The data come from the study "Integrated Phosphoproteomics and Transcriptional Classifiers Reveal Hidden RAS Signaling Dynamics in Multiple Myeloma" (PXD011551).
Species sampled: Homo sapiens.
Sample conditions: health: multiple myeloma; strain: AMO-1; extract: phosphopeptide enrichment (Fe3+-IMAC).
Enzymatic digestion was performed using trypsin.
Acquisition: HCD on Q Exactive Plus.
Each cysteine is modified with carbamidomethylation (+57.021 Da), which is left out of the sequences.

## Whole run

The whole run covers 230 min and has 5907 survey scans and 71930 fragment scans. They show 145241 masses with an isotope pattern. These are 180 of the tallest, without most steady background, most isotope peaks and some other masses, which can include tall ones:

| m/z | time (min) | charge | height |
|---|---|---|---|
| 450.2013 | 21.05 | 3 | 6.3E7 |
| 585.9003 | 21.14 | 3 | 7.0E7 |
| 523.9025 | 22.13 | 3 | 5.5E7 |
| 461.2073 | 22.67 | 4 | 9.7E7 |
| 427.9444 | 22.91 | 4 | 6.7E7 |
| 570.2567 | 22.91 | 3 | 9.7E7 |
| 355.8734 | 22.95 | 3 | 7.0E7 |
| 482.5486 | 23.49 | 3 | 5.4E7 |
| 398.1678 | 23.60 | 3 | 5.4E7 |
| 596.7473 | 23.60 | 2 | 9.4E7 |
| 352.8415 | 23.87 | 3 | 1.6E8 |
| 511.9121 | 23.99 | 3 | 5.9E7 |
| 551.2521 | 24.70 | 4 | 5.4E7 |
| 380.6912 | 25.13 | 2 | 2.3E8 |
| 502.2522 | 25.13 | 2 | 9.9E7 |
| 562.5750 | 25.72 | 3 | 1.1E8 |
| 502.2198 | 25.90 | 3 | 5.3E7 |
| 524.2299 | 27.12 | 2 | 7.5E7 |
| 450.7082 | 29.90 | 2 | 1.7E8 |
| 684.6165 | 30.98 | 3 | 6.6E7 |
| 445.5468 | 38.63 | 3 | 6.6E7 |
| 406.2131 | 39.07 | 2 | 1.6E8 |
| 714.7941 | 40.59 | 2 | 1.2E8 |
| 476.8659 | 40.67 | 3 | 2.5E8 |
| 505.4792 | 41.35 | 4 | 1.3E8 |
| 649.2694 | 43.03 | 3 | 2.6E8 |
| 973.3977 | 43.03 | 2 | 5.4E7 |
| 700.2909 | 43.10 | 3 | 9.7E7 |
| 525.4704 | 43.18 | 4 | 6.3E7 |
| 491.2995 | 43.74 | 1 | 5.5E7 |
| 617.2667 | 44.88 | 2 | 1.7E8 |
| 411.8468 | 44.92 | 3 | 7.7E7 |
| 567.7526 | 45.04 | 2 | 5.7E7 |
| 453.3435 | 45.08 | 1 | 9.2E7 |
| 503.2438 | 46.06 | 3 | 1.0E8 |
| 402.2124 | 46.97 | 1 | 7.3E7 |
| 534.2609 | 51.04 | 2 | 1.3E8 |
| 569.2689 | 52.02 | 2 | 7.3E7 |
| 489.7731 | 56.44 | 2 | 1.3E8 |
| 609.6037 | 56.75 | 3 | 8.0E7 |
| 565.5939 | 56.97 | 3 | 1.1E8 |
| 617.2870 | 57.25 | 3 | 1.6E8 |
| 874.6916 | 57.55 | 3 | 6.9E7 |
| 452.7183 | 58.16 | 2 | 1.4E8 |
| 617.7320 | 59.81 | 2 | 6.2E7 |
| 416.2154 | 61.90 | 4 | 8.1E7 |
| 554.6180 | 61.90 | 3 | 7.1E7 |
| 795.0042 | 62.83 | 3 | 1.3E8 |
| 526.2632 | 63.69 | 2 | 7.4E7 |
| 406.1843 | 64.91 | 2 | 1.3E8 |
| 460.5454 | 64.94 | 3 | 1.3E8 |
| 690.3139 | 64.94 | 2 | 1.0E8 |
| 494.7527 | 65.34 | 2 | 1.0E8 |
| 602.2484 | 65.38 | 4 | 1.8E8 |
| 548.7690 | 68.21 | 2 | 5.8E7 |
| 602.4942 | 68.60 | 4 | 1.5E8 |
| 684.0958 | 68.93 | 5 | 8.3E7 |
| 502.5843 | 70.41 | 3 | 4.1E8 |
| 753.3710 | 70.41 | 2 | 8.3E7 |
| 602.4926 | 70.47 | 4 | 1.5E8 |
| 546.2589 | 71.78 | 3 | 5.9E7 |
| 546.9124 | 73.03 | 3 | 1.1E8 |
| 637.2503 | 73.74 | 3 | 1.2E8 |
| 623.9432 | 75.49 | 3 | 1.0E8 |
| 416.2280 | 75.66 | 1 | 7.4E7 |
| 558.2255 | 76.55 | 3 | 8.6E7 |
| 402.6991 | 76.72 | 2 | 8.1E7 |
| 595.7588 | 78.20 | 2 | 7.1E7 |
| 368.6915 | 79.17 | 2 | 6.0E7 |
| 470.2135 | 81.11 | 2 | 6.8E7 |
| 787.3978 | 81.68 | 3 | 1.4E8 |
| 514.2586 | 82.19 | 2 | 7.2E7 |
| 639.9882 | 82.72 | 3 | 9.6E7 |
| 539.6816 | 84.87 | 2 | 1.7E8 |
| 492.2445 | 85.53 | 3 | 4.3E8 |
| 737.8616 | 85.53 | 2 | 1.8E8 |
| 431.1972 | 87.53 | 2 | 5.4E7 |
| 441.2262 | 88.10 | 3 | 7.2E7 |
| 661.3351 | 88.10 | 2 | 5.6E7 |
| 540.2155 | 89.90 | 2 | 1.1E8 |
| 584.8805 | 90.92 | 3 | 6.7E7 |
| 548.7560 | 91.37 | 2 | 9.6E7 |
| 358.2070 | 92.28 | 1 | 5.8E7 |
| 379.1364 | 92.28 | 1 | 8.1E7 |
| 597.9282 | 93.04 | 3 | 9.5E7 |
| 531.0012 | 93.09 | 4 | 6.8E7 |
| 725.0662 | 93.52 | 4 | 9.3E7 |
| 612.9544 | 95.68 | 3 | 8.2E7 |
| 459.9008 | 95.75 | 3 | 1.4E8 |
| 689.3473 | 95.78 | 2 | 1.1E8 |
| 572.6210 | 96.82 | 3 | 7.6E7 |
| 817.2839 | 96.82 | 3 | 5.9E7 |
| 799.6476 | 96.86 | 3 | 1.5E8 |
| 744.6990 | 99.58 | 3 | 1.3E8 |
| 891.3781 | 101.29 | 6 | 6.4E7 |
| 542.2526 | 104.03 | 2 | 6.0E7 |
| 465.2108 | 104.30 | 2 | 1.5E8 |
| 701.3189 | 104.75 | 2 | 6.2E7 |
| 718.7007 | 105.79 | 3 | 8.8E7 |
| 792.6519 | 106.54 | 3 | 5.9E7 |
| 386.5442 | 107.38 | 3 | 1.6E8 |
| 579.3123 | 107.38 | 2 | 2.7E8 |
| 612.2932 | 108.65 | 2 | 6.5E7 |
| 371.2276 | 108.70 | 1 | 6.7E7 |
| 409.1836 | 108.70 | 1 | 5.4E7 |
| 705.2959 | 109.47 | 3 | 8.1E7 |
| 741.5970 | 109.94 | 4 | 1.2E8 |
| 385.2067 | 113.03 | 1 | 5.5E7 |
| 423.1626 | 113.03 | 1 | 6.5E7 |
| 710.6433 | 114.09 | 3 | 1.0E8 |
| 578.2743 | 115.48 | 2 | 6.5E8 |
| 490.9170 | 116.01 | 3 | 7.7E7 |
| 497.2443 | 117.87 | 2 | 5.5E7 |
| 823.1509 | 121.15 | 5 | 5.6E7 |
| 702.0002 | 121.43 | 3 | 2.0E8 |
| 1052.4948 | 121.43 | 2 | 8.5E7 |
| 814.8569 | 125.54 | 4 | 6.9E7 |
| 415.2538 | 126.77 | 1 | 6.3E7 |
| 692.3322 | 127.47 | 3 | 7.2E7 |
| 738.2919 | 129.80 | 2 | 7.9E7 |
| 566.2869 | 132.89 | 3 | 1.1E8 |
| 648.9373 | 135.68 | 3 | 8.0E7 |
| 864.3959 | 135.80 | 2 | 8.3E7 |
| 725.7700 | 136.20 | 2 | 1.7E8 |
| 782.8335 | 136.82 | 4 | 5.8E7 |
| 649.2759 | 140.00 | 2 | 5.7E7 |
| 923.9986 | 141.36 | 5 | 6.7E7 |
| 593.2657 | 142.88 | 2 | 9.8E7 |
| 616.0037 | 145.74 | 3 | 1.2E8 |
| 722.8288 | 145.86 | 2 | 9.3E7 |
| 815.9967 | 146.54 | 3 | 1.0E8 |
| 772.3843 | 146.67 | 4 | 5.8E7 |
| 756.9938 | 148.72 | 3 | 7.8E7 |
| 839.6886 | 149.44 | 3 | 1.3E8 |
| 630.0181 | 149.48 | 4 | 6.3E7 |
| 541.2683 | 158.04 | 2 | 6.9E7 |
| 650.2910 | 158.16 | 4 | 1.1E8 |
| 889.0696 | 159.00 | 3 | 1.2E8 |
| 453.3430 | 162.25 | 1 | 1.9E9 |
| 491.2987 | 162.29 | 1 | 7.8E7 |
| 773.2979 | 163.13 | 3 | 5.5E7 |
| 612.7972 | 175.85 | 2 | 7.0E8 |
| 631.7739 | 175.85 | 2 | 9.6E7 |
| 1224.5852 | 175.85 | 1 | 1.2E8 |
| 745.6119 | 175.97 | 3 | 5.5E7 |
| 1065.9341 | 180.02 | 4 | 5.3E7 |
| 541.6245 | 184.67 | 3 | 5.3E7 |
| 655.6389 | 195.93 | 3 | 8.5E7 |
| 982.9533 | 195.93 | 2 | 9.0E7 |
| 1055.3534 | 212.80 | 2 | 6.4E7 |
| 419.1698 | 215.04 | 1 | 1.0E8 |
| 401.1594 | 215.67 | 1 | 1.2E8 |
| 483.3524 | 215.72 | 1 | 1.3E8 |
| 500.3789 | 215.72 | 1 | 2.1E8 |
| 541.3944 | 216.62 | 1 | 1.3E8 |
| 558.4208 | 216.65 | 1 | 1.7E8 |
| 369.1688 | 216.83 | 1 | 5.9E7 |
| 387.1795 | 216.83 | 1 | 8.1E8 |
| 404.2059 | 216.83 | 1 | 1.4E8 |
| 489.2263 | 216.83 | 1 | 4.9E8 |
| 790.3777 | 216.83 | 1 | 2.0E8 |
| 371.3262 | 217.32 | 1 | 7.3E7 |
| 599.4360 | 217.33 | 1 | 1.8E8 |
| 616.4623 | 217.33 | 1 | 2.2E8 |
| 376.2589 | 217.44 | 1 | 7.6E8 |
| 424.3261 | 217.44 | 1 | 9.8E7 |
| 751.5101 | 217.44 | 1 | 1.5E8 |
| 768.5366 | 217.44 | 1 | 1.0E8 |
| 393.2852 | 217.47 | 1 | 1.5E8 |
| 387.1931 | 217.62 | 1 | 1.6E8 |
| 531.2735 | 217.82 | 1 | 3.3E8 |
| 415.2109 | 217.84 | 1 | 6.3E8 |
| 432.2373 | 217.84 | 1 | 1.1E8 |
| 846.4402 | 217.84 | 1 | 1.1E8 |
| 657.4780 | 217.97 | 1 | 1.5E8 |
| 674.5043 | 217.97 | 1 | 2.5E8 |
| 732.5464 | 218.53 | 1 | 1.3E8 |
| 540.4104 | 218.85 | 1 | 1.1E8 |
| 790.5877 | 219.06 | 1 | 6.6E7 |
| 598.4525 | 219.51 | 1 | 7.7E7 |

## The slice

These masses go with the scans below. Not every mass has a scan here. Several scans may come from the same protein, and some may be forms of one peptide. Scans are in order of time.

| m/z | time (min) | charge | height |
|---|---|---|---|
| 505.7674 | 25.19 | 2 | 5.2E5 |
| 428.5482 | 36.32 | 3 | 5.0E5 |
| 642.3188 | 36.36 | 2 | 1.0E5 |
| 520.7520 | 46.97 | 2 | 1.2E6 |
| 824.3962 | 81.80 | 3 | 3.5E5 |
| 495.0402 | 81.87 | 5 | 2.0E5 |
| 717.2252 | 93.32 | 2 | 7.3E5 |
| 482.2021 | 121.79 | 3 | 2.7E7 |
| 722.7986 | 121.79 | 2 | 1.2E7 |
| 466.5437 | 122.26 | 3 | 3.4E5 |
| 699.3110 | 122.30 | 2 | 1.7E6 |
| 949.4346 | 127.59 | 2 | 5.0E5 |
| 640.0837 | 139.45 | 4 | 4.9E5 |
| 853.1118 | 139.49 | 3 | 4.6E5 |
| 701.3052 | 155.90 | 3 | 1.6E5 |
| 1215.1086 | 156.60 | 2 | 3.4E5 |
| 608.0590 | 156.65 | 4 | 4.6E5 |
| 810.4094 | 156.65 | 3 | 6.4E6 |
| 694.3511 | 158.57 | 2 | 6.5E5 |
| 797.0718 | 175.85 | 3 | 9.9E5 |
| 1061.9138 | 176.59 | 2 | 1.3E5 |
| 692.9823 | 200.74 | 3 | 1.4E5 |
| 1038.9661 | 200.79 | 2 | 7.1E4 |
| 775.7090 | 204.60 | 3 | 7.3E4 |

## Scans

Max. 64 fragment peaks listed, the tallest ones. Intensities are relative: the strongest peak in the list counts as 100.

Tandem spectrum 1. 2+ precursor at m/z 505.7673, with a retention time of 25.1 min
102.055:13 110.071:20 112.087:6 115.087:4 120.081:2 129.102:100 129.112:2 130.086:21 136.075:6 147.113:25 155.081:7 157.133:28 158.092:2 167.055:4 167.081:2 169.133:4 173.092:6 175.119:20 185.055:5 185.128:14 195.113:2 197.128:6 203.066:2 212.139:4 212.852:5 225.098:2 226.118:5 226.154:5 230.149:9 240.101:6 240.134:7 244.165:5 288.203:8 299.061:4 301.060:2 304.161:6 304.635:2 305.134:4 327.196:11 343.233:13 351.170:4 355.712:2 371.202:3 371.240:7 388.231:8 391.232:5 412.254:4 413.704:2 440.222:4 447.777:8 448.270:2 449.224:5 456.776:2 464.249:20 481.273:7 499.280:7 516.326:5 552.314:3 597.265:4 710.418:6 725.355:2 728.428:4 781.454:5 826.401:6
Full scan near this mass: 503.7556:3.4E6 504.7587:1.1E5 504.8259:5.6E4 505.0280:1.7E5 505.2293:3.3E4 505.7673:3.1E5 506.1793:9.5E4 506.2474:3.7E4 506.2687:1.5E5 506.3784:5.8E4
Annotated peaks: y1 at 147.113, y3 at 343.233, y5 at 597.265, y6 at 725.355, y7 at 826.401, y7++ at 413.704, y8++ at 449.224, b2 at 185.128, y1-H2O at 129.102, y1-NH3 at 130.086, y4-H3PO4 at 412.254, y5-H3PO4 at 499.280, y7-H3PO4 at 728.428, y8-H2O++ at 440.222, a2 at 157.133, p-H3PO4++ at 456.776
Putative peptide: LATKSS[Phospho]PVK
Estimated confidence: 95%
Protein: DNA ligase 3 (LIG3, P49916)

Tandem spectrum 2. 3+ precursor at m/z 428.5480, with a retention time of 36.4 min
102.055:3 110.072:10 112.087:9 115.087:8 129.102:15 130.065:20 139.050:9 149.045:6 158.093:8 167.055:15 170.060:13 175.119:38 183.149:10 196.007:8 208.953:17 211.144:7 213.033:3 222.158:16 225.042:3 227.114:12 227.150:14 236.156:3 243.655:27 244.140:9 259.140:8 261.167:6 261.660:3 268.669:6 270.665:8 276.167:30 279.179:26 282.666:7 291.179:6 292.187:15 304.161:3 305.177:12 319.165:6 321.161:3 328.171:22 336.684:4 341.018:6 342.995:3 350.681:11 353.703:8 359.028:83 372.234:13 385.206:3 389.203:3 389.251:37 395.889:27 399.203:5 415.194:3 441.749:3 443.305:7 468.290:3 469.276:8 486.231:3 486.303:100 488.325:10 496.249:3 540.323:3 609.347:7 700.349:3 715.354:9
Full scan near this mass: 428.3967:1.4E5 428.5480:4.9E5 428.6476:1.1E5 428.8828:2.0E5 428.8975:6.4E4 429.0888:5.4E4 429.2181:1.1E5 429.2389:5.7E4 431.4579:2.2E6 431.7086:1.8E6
Annotated peaks: y1 at 175.119, y2 at 276.167, y3 at 389.251, y4 at 486.303, y4++ at 243.655, b2 at 244.140, b3 at 372.234, b4++ at 236.156, y1-NH3 at 158.093, y2-NH3 at 259.140, y4-H2O at 468.290, y4-NH3 at 469.276, y6-H3PO4 at 715.354, b2-NH3 at 227.114, b4-H2O++ at 227.150, b5-H3PO4 at 540.323, b5-H3PO4++ at 270.665, b6-H3PO4 at 700.349, b6-H3PO4++ at 350.681, p-H3PO4+++ at 395.889, internal PL-CO at 183.149, internal PL at 211.144, immonium R-NH3 at 112.087
Putative peptide: SRKVS[Phospho]CPLTR
Estimated confidence: 99%
Protein: F-BAR domain only protein 1 (FCHO1, O14526)

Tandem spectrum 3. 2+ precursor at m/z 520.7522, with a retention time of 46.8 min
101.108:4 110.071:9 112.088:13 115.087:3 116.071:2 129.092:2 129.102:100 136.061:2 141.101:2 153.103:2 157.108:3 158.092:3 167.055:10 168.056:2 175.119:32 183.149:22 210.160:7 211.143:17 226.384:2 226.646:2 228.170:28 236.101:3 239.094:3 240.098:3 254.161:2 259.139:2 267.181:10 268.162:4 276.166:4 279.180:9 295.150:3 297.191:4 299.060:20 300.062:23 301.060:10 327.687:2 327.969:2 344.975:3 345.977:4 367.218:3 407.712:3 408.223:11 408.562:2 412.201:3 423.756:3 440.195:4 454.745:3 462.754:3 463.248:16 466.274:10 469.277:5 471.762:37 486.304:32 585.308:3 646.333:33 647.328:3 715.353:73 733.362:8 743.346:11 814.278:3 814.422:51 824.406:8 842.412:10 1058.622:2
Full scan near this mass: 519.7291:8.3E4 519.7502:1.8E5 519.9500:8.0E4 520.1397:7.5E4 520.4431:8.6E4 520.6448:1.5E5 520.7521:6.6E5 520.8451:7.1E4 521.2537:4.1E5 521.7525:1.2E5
Compared with scan 2, this peptide measures about 243.13 Da lighter. The peaks in common include that scan's y1, y2 and y4.
Annotated peaks: y1 at 175.119, y2 at 276.166, y4 at 486.304, y5 at 646.333, b2 at 228.170, y1-H2O at 157.108, y1-NH3 at 158.092, y2-NH3 at 259.139, y4-NH3 at 469.277, y6-H3PO4 at 715.353, y7-H3PO4 at 814.422, y7-H3PO4++ at 407.712, b2-H2O at 210.160, b2-NH3 at 211.143, b3-H3PO4 at 297.191, a1 at 101.108, p-H3PO4++ at 471.762, immonium R-NH3 at 112.088
Putative peptide: KVS[Phospho]CPLTR
Estimated confidence: 99%
Protein: F-BAR domain only protein 1 (FCHO1, O14526)

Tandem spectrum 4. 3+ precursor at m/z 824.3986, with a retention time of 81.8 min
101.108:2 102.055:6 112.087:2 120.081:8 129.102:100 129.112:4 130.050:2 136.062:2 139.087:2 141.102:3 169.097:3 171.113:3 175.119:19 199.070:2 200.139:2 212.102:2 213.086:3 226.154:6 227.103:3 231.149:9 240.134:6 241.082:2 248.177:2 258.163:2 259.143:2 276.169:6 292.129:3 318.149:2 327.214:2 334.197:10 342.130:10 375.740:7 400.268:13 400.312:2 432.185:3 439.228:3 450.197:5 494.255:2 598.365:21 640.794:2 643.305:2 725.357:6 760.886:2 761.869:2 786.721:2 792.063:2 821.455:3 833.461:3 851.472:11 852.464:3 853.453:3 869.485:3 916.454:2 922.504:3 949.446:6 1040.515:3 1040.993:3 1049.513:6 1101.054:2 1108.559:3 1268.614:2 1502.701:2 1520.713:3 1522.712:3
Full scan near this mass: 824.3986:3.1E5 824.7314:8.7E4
Annotated peaks: y1 at 175.119, y3 at 400.268, y5 at 598.365, y8 at 949.446, b2 at 276.169, b7 at 725.357, b8 at 853.453, b15 at 1522.712, b15++ at 761.869, y6-H3PO4++ at 334.197, y8-H3PO4 at 851.472, y9-H3PO4 at 922.504, y11-H3PO4 at 1108.559, y21-H3PO4++ at 1049.513, b2-H2O at 258.163, b2-NH3 at 259.143, a1 at 101.108, a2 at 248.177, internal FSG at 292.129, immonium E at 102.055, immonium R-NH3 at 112.087, immonium F at 120.081, immonium R at 129.112
Putative peptide: KFSGFSAKPNNSGEAPSS[Phospho]PTPKR
Estimated confidence: 85%
Protein: DNA ligase 3 (LIG3, P49916)

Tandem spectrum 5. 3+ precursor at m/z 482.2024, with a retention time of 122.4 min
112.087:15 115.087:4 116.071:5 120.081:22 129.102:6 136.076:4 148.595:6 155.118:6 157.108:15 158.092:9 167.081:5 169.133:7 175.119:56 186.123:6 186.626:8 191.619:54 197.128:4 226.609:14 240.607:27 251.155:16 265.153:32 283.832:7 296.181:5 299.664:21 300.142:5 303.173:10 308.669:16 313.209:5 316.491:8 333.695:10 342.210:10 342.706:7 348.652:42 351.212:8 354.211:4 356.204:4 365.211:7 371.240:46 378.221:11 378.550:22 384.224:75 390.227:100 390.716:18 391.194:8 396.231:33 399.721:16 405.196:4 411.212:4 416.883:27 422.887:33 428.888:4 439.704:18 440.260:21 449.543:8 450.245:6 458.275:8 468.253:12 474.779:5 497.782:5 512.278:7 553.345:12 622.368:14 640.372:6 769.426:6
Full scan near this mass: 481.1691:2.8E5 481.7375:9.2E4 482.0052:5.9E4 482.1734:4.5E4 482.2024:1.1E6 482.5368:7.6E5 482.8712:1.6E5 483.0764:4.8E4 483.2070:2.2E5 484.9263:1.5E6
Annotated peaks: y1 at 175.119, y3 at 371.240, y3++ at 186.123, b2 at 313.209, b2++ at 157.108, b3++ at 240.607, y1-NH3 at 158.092, y3-NH3 at 354.211, y4-H3PO4 at 440.260, y5-H3PO4 at 553.345, b2-NH3 at 296.181, b2-NH3++ at 148.595, b3-H3PO4++ at 191.619, b4-H3PO4++ at 265.153, b5-H3PO4++ at 348.652, b6-H3PO4++ at 405.196, p-H3PO4+++ at 449.543, immonium R-NH3 at 112.087, immonium F at 120.081
Putative peptide: RRS[Phospho]FS[Phospho]IS[Phospho]PVR
Estimated confidence: 99%
Protein: Protein SON (SON, P18583)

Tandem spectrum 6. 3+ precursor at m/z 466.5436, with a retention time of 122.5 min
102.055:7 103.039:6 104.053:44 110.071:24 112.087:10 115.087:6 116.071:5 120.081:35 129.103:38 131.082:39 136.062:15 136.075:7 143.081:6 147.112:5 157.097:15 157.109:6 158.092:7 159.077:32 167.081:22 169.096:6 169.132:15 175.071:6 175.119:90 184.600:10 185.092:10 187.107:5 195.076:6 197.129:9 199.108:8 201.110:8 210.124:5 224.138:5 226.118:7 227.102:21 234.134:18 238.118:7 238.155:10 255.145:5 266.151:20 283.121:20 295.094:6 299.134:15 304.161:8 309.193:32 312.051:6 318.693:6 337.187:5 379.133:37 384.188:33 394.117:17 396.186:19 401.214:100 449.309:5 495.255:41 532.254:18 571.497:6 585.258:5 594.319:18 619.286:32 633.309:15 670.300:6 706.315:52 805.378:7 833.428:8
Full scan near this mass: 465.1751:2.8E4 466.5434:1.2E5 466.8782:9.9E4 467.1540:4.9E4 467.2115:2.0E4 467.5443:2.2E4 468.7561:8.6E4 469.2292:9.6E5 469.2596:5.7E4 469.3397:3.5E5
Annotated peaks: y1 at 175.119, y2 at 304.161, y3 at 401.214, y3++ at 201.110, y4 at 532.254, y5 at 619.286, y6 at 706.315, b2 at 159.077, y1-H2O at 157.109, y1-NH3 at 158.092, y3-NH3 at 384.188, b4-H3PO4 at 299.134, b5-H3PO4 at 396.186, b6-H3PO4 at 495.255, b7-H3PO4 at 594.319, a2 at 131.082, internal AA-CO at 115.087, internal AA at 143.081, internal VS-H2O at 169.096, internal PV-CO at 169.132, internal SS at 175.071, internal VS at 187.107, internal PV at 197.129, internal PE-CO at 199.108, internal PE at 227.102, immonium E at 102.055, immonium M at 104.053, immonium R-NH3 at 112.087
Putative peptide: SAAS[Phospho]PVVSSMPER
Estimated confidence: 98%
Protein: Protein SON (SON, P18583)

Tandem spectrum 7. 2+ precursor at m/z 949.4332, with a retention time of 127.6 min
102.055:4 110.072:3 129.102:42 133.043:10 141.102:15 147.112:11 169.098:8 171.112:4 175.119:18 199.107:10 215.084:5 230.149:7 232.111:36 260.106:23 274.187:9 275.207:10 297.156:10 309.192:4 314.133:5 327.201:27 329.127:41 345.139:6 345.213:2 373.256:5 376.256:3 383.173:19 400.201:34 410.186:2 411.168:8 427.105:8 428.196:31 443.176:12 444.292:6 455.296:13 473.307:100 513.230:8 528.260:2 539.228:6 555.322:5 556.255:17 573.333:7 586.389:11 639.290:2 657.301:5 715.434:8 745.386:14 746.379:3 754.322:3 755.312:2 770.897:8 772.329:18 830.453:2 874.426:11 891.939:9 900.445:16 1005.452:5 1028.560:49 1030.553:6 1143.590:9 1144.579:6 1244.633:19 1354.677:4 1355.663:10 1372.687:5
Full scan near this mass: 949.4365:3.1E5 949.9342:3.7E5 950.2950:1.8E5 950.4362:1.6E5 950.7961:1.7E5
Annotated peaks: y1 at 147.112, y2 at 275.207, y3 at 376.256, y4 at 473.307, y5 at 586.389, y6 at 715.434, y7 at 830.453, y9 at 1028.560, y10 at 1143.590, y11 at 1244.633, y12 at 1372.687, b2 at 260.106, b3 at 427.105, y1-H2O at 129.102, y4-H2O at 455.296, y12-H2O at 1354.677, y12-NH3 at 1355.663, y14-H3PO4++ at 770.897, b3-H3PO4 at 329.127, b4-H3PO4 at 428.196, b5-H3PO4 at 556.255, b6-H3PO4 at 657.301, b7-H3PO4 at 772.329, a1 at 133.043, a2 at 232.111, p-H3PO4++ at 900.445, internal PT-CO at 171.112, internal PT at 199.107, internal TK at 230.149, internal PTK-H2O at 309.192, internal TDP at 314.133, internal PTK at 327.201, internal QTD at 345.139, internal PTDE at 443.176, immonium E at 102.055
Putative peptide: CVS[Phospho]VQTDPTDEIPTKK
Estimated confidence: 99%
Protein: Protein SON (SON, P18583)

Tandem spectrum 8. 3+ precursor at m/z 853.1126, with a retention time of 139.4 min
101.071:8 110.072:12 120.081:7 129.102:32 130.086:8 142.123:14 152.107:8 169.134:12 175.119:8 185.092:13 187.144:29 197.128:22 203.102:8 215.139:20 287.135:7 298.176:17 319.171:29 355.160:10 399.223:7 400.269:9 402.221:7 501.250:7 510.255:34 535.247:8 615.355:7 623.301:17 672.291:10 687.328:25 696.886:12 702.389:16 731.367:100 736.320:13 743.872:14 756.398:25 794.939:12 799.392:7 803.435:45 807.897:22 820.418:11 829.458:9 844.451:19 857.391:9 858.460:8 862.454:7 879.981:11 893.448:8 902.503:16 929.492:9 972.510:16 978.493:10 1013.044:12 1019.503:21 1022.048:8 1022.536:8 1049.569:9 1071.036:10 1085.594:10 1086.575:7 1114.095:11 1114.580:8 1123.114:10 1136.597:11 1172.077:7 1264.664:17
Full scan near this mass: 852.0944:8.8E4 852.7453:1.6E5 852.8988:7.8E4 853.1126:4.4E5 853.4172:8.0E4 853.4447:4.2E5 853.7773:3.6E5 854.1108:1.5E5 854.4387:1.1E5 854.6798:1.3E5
Annotated peaks: y3 at 400.269, y5 at 615.355, y6 at 702.389, y7 at 803.435, y7++ at 402.221, y8 at 902.503, y9 at 1049.569, y10 at 1136.597, y12 at 1264.664, y13++ at 696.886, y15++ at 794.939, y18++ at 978.493, y20++ at 1071.036, y22++ at 1172.077, b2 at 215.139, y1-H2O at 129.102, y1-NH3 at 130.086, y16-H3PO4++ at 829.458, y17-H3PO4++ at 879.981, y20-H3PO4++ at 1022.048, y22-H3PO4++ at 1123.114, b2-H2O at 197.128, b3-H2O at 298.176, b4-H2O at 399.223, a2 at 187.144, internal TGQ at 287.135, immonium Q at 101.071, immonium F at 120.081
Putative peptide: LTTTGQVTS[Phospho]PVKGASFVTSTNPRK
Estimated confidence: 90%
Protein: DNA ligase 3 (LIG3, P49916)

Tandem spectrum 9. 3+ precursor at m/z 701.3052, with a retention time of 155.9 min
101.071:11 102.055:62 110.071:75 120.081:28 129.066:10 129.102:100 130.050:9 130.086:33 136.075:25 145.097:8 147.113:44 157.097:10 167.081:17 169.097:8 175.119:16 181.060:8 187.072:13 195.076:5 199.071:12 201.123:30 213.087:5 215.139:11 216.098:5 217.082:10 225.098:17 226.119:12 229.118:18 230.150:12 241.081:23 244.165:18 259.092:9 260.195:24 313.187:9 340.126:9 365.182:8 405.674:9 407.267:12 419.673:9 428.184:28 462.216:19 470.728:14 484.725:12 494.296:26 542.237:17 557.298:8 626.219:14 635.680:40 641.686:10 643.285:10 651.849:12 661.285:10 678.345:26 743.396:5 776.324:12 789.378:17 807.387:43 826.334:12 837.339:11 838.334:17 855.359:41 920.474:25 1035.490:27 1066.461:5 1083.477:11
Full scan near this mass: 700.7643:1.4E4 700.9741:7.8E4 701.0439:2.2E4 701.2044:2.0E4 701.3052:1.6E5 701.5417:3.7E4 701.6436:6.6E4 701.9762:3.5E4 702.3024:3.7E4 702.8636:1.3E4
Annotated peaks: y1 at 147.113, y2 at 260.195, y3 at 407.267, y4 at 494.296, y6 at 776.324, b2 at 230.150, b8 at 855.359, b8++ at 428.184, b9++ at 484.725, b10 at 1083.477, b10++ at 542.237, y1-H2O at 129.102, y1-NH3 at 130.086, y6-H3PO4 at 678.345, y7-H3PO4 at 807.387, y8-H3PO4 at 920.474, y9-H3PO4 at 1035.490, b8-H2O at 837.339, b8-NH3 at 838.334, b8-NH3++ at 419.673, internal ID-CO at 201.123, internal SH at 225.098, internal ID at 229.118, internal SHD at 340.126, immonium E at 102.055, immonium H at 110.071, immonium F at 120.081
Putative peptide: TKSHDDGNIDLES[Phospho]DSFLK with an M+1 precursor
Estimated confidence: 85%
Protein: Protein SON (SON, P18583)

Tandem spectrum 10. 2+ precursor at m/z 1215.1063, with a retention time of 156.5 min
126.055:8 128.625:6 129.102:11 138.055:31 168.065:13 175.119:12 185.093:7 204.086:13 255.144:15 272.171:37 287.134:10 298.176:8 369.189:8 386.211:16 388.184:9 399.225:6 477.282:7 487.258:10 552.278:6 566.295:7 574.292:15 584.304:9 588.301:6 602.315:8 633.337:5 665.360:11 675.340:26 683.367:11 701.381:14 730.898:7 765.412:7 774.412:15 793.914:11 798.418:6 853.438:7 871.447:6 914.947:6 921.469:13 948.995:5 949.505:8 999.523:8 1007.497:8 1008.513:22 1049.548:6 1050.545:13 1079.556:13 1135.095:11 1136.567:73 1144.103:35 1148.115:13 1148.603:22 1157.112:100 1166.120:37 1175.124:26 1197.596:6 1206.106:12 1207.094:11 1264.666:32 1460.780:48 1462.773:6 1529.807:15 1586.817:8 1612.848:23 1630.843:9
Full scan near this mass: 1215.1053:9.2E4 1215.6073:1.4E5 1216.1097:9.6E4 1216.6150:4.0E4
Annotated peaks: y1 at 175.119, y2 at 272.171, y3 at 386.211, y4 at 487.258, y5 at 574.292, y6 at 675.340, y7 at 774.412, y8 at 921.469, y9 at 1008.513, y10 at 1079.556, y11 at 1136.567, y12 at 1264.666, y14 at 1460.780, y14++ at 730.898, b6 at 602.315, b7 at 701.381, y2-NH3 at 255.144, y3-NH3 at 369.189, y15-H3PO4 at 1529.807, y15-H3PO4++ at 765.412, y16-H3PO4 at 1630.843, b3-H2O at 298.176, b4-H2O at 399.225, b6-H2O at 584.304, b7-H2O at 683.367, b9-H3PO4 at 871.447, p-H3PO4++ at 1166.120, p-H2O++ at 1206.106, internal TGQ at 287.134, internal TTGQ at 388.184
Putative peptide: LTTTGQVTS[Phospho]PVKGASFVTSTNPR
Estimated confidence: 99%
Protein: DNA ligase 3 (LIG3, P49916)

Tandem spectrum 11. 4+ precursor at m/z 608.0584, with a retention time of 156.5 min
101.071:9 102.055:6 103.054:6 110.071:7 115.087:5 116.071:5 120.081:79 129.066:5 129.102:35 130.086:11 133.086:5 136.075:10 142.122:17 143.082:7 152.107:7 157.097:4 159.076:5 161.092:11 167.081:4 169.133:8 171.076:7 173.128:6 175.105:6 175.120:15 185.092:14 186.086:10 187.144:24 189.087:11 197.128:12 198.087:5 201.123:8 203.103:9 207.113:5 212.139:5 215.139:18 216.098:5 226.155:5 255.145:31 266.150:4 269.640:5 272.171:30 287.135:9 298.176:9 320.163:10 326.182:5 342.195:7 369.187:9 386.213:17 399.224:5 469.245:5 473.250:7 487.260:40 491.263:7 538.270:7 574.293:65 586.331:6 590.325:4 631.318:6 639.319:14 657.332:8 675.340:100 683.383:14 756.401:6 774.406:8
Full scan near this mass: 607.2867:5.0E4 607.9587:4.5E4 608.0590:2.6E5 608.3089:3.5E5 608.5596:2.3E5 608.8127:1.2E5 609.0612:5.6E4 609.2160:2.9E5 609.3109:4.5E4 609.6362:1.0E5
The same neutral mass as scan 10, at another charge and at about the same time. Shared peaks include that scan's y1, y2, y3, y4, y5, y6 and y7.
Annotated peaks: y1 at 175.120, y2 at 272.171, y3 at 386.213, y4 at 487.260, y5 at 574.293, y6 at 675.340, y7 at 774.406, b2 at 215.139, y2-NH3 at 255.145, y3-NH3 at 369.187, y6-H2O at 657.332, y7-H2O at 756.401, b2-H2O at 197.128, b3-H2O at 298.176, b4-H2O at 399.224, a2 at 187.144, internal GA at 129.066, internal TG at 159.076, internal TS-CO at 161.092, internal TS-H2O at 171.076, internal VT-CO at 173.128, internal TT-H2O at 185.092, internal GQ at 186.086, internal TS at 189.087, internal TN-H2O at 198.087, internal VT at 201.123, internal TT at 203.103, internal TN at 216.098, internal TGQ at 287.135, immonium Q at 101.071, immonium F at 120.081
Putative peptide: LTTTGQVTS[Phospho]PVKGASFVTSTNPR
Estimated confidence: 55%
Other possibilities: LTTTGQVT[Phospho]SPVKGASFVTSTNPR (confidence 10%); LTTTGQVTSPVKGAS[Phospho]FVTSTNPR (confidence 10%); LTT[Phospho]TGQVTSPVKGASFVTSTNPR (confidence 5%)
Protein: DNA ligase 3 (LIG3, P49916)

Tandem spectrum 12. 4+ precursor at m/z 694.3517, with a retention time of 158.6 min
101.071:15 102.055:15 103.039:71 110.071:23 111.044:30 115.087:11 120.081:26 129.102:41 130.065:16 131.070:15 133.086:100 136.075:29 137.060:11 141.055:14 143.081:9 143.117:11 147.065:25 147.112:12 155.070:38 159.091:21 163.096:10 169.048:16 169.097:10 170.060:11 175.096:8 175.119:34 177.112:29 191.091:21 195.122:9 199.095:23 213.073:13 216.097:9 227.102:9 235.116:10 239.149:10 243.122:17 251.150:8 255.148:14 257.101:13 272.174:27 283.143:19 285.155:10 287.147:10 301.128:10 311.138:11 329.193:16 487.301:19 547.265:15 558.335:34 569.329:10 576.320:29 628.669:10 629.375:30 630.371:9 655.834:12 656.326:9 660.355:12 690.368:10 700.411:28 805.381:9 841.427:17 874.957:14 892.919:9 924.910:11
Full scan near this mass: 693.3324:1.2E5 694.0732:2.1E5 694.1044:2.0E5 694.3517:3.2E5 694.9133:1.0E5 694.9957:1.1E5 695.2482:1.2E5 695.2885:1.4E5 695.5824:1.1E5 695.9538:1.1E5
Annotated peaks: y1 at 175.119, y4 at 487.301, y5 at 558.335, y6 at 629.375, y7 at 700.411, b2 at 311.138, b4 at 547.265, b5 at 660.355, b16-H3PO4++ at 874.957, a2 at 283.143, internal AAAA at 285.155, immonium Q at 101.071, immonium E at 102.055, immonium H at 110.071, immonium F at 120.081, immonium Y at 136.075
Putative peptide: FYVHIKPAPARAPACS[Phospho]PEAAAAQLR with an M+2 precursor
Estimated confidence: 90%
Protein: F-BAR domain only protein 1 (FCHO1, O14526)

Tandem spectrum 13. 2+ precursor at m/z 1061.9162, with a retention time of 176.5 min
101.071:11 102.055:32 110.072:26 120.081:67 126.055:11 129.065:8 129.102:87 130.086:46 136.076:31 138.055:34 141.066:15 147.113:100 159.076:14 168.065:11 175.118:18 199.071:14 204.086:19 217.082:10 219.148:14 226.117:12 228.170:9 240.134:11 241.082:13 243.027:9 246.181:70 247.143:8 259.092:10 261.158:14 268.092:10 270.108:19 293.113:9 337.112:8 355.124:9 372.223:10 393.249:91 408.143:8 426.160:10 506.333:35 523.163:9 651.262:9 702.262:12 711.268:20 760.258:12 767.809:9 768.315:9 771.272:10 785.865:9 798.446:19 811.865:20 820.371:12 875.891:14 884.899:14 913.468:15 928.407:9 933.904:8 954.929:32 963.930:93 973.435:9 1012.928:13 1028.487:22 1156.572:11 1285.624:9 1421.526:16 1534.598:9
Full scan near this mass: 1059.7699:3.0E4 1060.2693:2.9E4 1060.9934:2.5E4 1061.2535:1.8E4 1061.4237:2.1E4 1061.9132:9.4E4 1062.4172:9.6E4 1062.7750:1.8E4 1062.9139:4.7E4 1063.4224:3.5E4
Annotated peaks: y1 at 147.113, y2 at 246.181, y3 at 393.249, y4 at 506.333, y6 at 798.446, y7 at 913.468, y8 at 1028.487, y9 at 1156.572, y10 at 1285.624, b2 at 159.076, y1-H2O at 129.102, y1-NH3 at 130.086, y2-H2O at 228.170, y13-H3PO4++ at 785.865, b2-H2O at 141.066, b3-H2O at 270.108, b13-H3PO4++ at 760.258, p-H3PO4++ at 1012.928, internal SE-H2O at 199.071, internal SE at 217.082, internal FV-CO at 219.148, internal EE-H2O at 241.082, internal FV at 247.143, internal EE at 259.092, internal IF at 261.158, internal YE at 293.113, internal DDYE at 523.163, immonium E at 102.055, immonium F at 120.081, immonium Y at 136.076
Putative peptide: ASES[Phospho]S[Phospho]SEEKDDYEIFVK
Estimated confidence: 45%
Other possibilities: ASES[Phospho]SS[Phospho]EEKDDYEIFVK (confidence 30%); AS[Phospho]ESS[Phospho]SEEKDDYEIFVK (confidence 10%); AS[Phospho]ESSS[Phospho]EEKDDYEIFVK (confidence 10%)
Protein: Protein SON (SON, P18583)

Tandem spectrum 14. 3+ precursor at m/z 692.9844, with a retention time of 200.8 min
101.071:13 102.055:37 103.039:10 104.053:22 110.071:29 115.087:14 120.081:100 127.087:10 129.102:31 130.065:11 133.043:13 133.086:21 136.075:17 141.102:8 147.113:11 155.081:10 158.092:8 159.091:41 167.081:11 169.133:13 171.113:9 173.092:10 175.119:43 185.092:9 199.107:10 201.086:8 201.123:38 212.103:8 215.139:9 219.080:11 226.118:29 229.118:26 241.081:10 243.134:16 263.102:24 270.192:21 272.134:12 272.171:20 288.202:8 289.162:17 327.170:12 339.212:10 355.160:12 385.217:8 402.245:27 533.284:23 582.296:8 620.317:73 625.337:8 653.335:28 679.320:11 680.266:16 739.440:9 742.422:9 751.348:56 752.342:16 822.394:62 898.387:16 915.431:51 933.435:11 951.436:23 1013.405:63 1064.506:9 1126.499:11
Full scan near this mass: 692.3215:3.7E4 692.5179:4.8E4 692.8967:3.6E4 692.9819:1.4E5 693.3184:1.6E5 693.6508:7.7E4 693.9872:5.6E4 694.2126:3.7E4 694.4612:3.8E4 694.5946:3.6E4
Annotated peaks: y1 at 175.119, y2 at 289.162, y3 at 402.245, y4 at 533.284, y5 at 620.317, y6 at 751.348, y7 at 822.394, y8 at 951.436, y9 at 1064.506, b2 at 270.192, b5 at 680.266, b7 at 898.387, b8 at 1013.405, b9 at 1126.499, y1-NH3 at 158.092, y2-NH3 at 272.134, y3-NH3 at 385.217, y8-H2O at 933.435, b2-NH3++ at 127.087, b3-H3PO4 at 339.212, b5-H3PO4 at 582.296, b6-H3PO4 at 653.335, b6-H3PO4++ at 327.170, b8-H3PO4 at 915.431, internal EA-CO at 173.092, internal EA at 201.086, internal DL-CO at 201.123, internal LE-CO at 215.139, internal MS at 219.080, internal DL at 229.118, internal LE at 243.134, internal FD at 263.102, immonium E at 102.055, immonium M at 104.053, immonium F at 120.081
Putative peptide: RLS[Phospho]ENAFDLEAMSMLNR
Estimated confidence: 90%
Protein: Protein SON (SON, P18583)

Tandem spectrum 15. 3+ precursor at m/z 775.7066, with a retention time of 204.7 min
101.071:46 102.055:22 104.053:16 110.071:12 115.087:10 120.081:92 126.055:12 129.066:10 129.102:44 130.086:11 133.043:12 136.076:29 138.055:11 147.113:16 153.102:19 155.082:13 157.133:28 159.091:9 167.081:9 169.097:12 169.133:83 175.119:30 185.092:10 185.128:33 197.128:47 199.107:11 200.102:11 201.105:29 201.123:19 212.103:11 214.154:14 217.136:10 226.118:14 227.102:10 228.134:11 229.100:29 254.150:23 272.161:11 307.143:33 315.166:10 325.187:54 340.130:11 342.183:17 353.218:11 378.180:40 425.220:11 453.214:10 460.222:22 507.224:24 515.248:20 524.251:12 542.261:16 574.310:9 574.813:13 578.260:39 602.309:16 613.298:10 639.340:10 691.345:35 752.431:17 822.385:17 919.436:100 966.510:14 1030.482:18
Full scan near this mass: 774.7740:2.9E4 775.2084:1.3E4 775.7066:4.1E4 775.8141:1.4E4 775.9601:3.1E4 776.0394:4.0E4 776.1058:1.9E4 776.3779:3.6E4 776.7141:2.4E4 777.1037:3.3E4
Annotated peaks: y1 at 147.113, y2 at 307.143, y3 at 378.180, y4 at 507.224, y5 at 578.260, y6 at 691.345, y7 at 822.385, y8 at 919.436, y8++ at 460.222, y9++ at 524.251, b2 at 185.128, b3 at 272.161, y1-H2O at 129.102, y1-NH3 at 130.086, y9-H2O++ at 515.248, b3-H2O at 254.150, b4-H2O at 353.218, b7-H2O at 639.340, b8-H2O at 752.431, a2 at 157.133, internal SVQ at 315.166, internal PVQ at 325.187, internal PML at 342.183, internal PMLAE at 542.261, internal PMLAEA at 613.298, immonium Q at 101.071, immonium E at 102.055, immonium M at 104.053, immonium C(cam) at 133.043
Putative peptide: ALSVQASLMT[Phospho]PVQPMLAEACK
Estimated confidence: 65%
Other possibilities: ALSVQAS[Phospho]LMTPVQPMLAEACK (confidence 30%)
Protein: DNA ligase 3 (LIG3, P49916)

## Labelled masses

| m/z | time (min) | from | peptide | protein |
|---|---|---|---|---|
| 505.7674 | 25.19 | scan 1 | LATKSS[Phospho]PVK | LIG3 |
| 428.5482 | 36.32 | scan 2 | SRKVS[Phospho]CPLTR | FCHO1 |
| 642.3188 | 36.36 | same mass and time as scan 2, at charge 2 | SRKVS[Phospho]CPLTR | FCHO1 |
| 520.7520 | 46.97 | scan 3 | KVS[Phospho]CPLTR | FCHO1 |
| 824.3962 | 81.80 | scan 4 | KFSGFSAKPNNSGEAPSS[Phospho]PTPKR | LIG3 |
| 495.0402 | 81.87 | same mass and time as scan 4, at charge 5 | KFSGFSAKPNNSGEAPSS[Phospho]PTPKR | LIG3 |
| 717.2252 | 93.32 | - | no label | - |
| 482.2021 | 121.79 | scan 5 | RRS[Phospho]FS[Phospho]IS[Phospho]PVR | SON |
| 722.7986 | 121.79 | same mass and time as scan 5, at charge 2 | RRS[Phospho]FS[Phospho]IS[Phospho]PVR | SON |
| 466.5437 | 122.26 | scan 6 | SAAS[Phospho]PVVSSMPER | SON |
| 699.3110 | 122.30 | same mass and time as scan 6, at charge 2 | SAAS[Phospho]PVVSSMPER | SON |
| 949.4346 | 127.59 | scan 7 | CVS[Phospho]VQTDPTDEIPTKK | SON |
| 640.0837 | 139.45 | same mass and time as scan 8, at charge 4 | LTTTGQVTS[Phospho]PVKGASFVTSTNPRK | LIG3 |
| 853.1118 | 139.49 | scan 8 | LTTTGQVTS[Phospho]PVKGASFVTSTNPRK | LIG3 |
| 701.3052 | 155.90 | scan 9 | TKSHDDGNIDLES[Phospho]DSFLK with an M+1 precursor | SON |
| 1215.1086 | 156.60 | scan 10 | LTTTGQVTS[Phospho]PVKGASFVTSTNPR | LIG3 |
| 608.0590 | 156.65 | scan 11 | LTTTGQVTS[Phospho]PVKGASFVTSTNPR (site uncertain) | LIG3 |
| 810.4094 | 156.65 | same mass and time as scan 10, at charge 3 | LTTTGQVTS[Phospho]PVKGASFVTSTNPR | LIG3 |
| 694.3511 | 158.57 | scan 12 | FYVHIKPAPARAPACS[Phospho]PEAAAAQLR with an M+2 precursor | FCHO1 |
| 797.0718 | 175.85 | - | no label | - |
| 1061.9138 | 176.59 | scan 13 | ASES[Phospho]S[Phospho]SEEKDDYEIFVK (site uncertain) | SON |
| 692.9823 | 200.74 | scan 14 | RLS[Phospho]ENAFDLEAMSMLNR | SON |
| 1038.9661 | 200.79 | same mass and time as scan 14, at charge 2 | RLS[Phospho]ENAFDLEAMSMLNR | SON |
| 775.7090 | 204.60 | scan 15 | ALSVQASLMT[Phospho]PVQPMLAEACK (site uncertain) | LIG3 |

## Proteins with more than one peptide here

- Scans 1, 4, 8, 10, 11 and 15: 5 peptides of DNA ligase 3 (LIG3, P49916). These scans cover residues 202-247, 470-490 and 908-916 of its 1009 residues.
- Scans 2, 3 and 12: 3 peptides of F-BAR domain only protein 1 (FCHO1, O14526). These scans cover residues 357-381 and 566-575 of its 889 residues.
- Scans 5, 6, 7, 9, 13 and 14: 6 peptides of Protein SON (SON, P18583). These scans cover residues 92-107, 140-157, 1766-1795, 2007-2016 and 2236-2252 of its 2426 residues.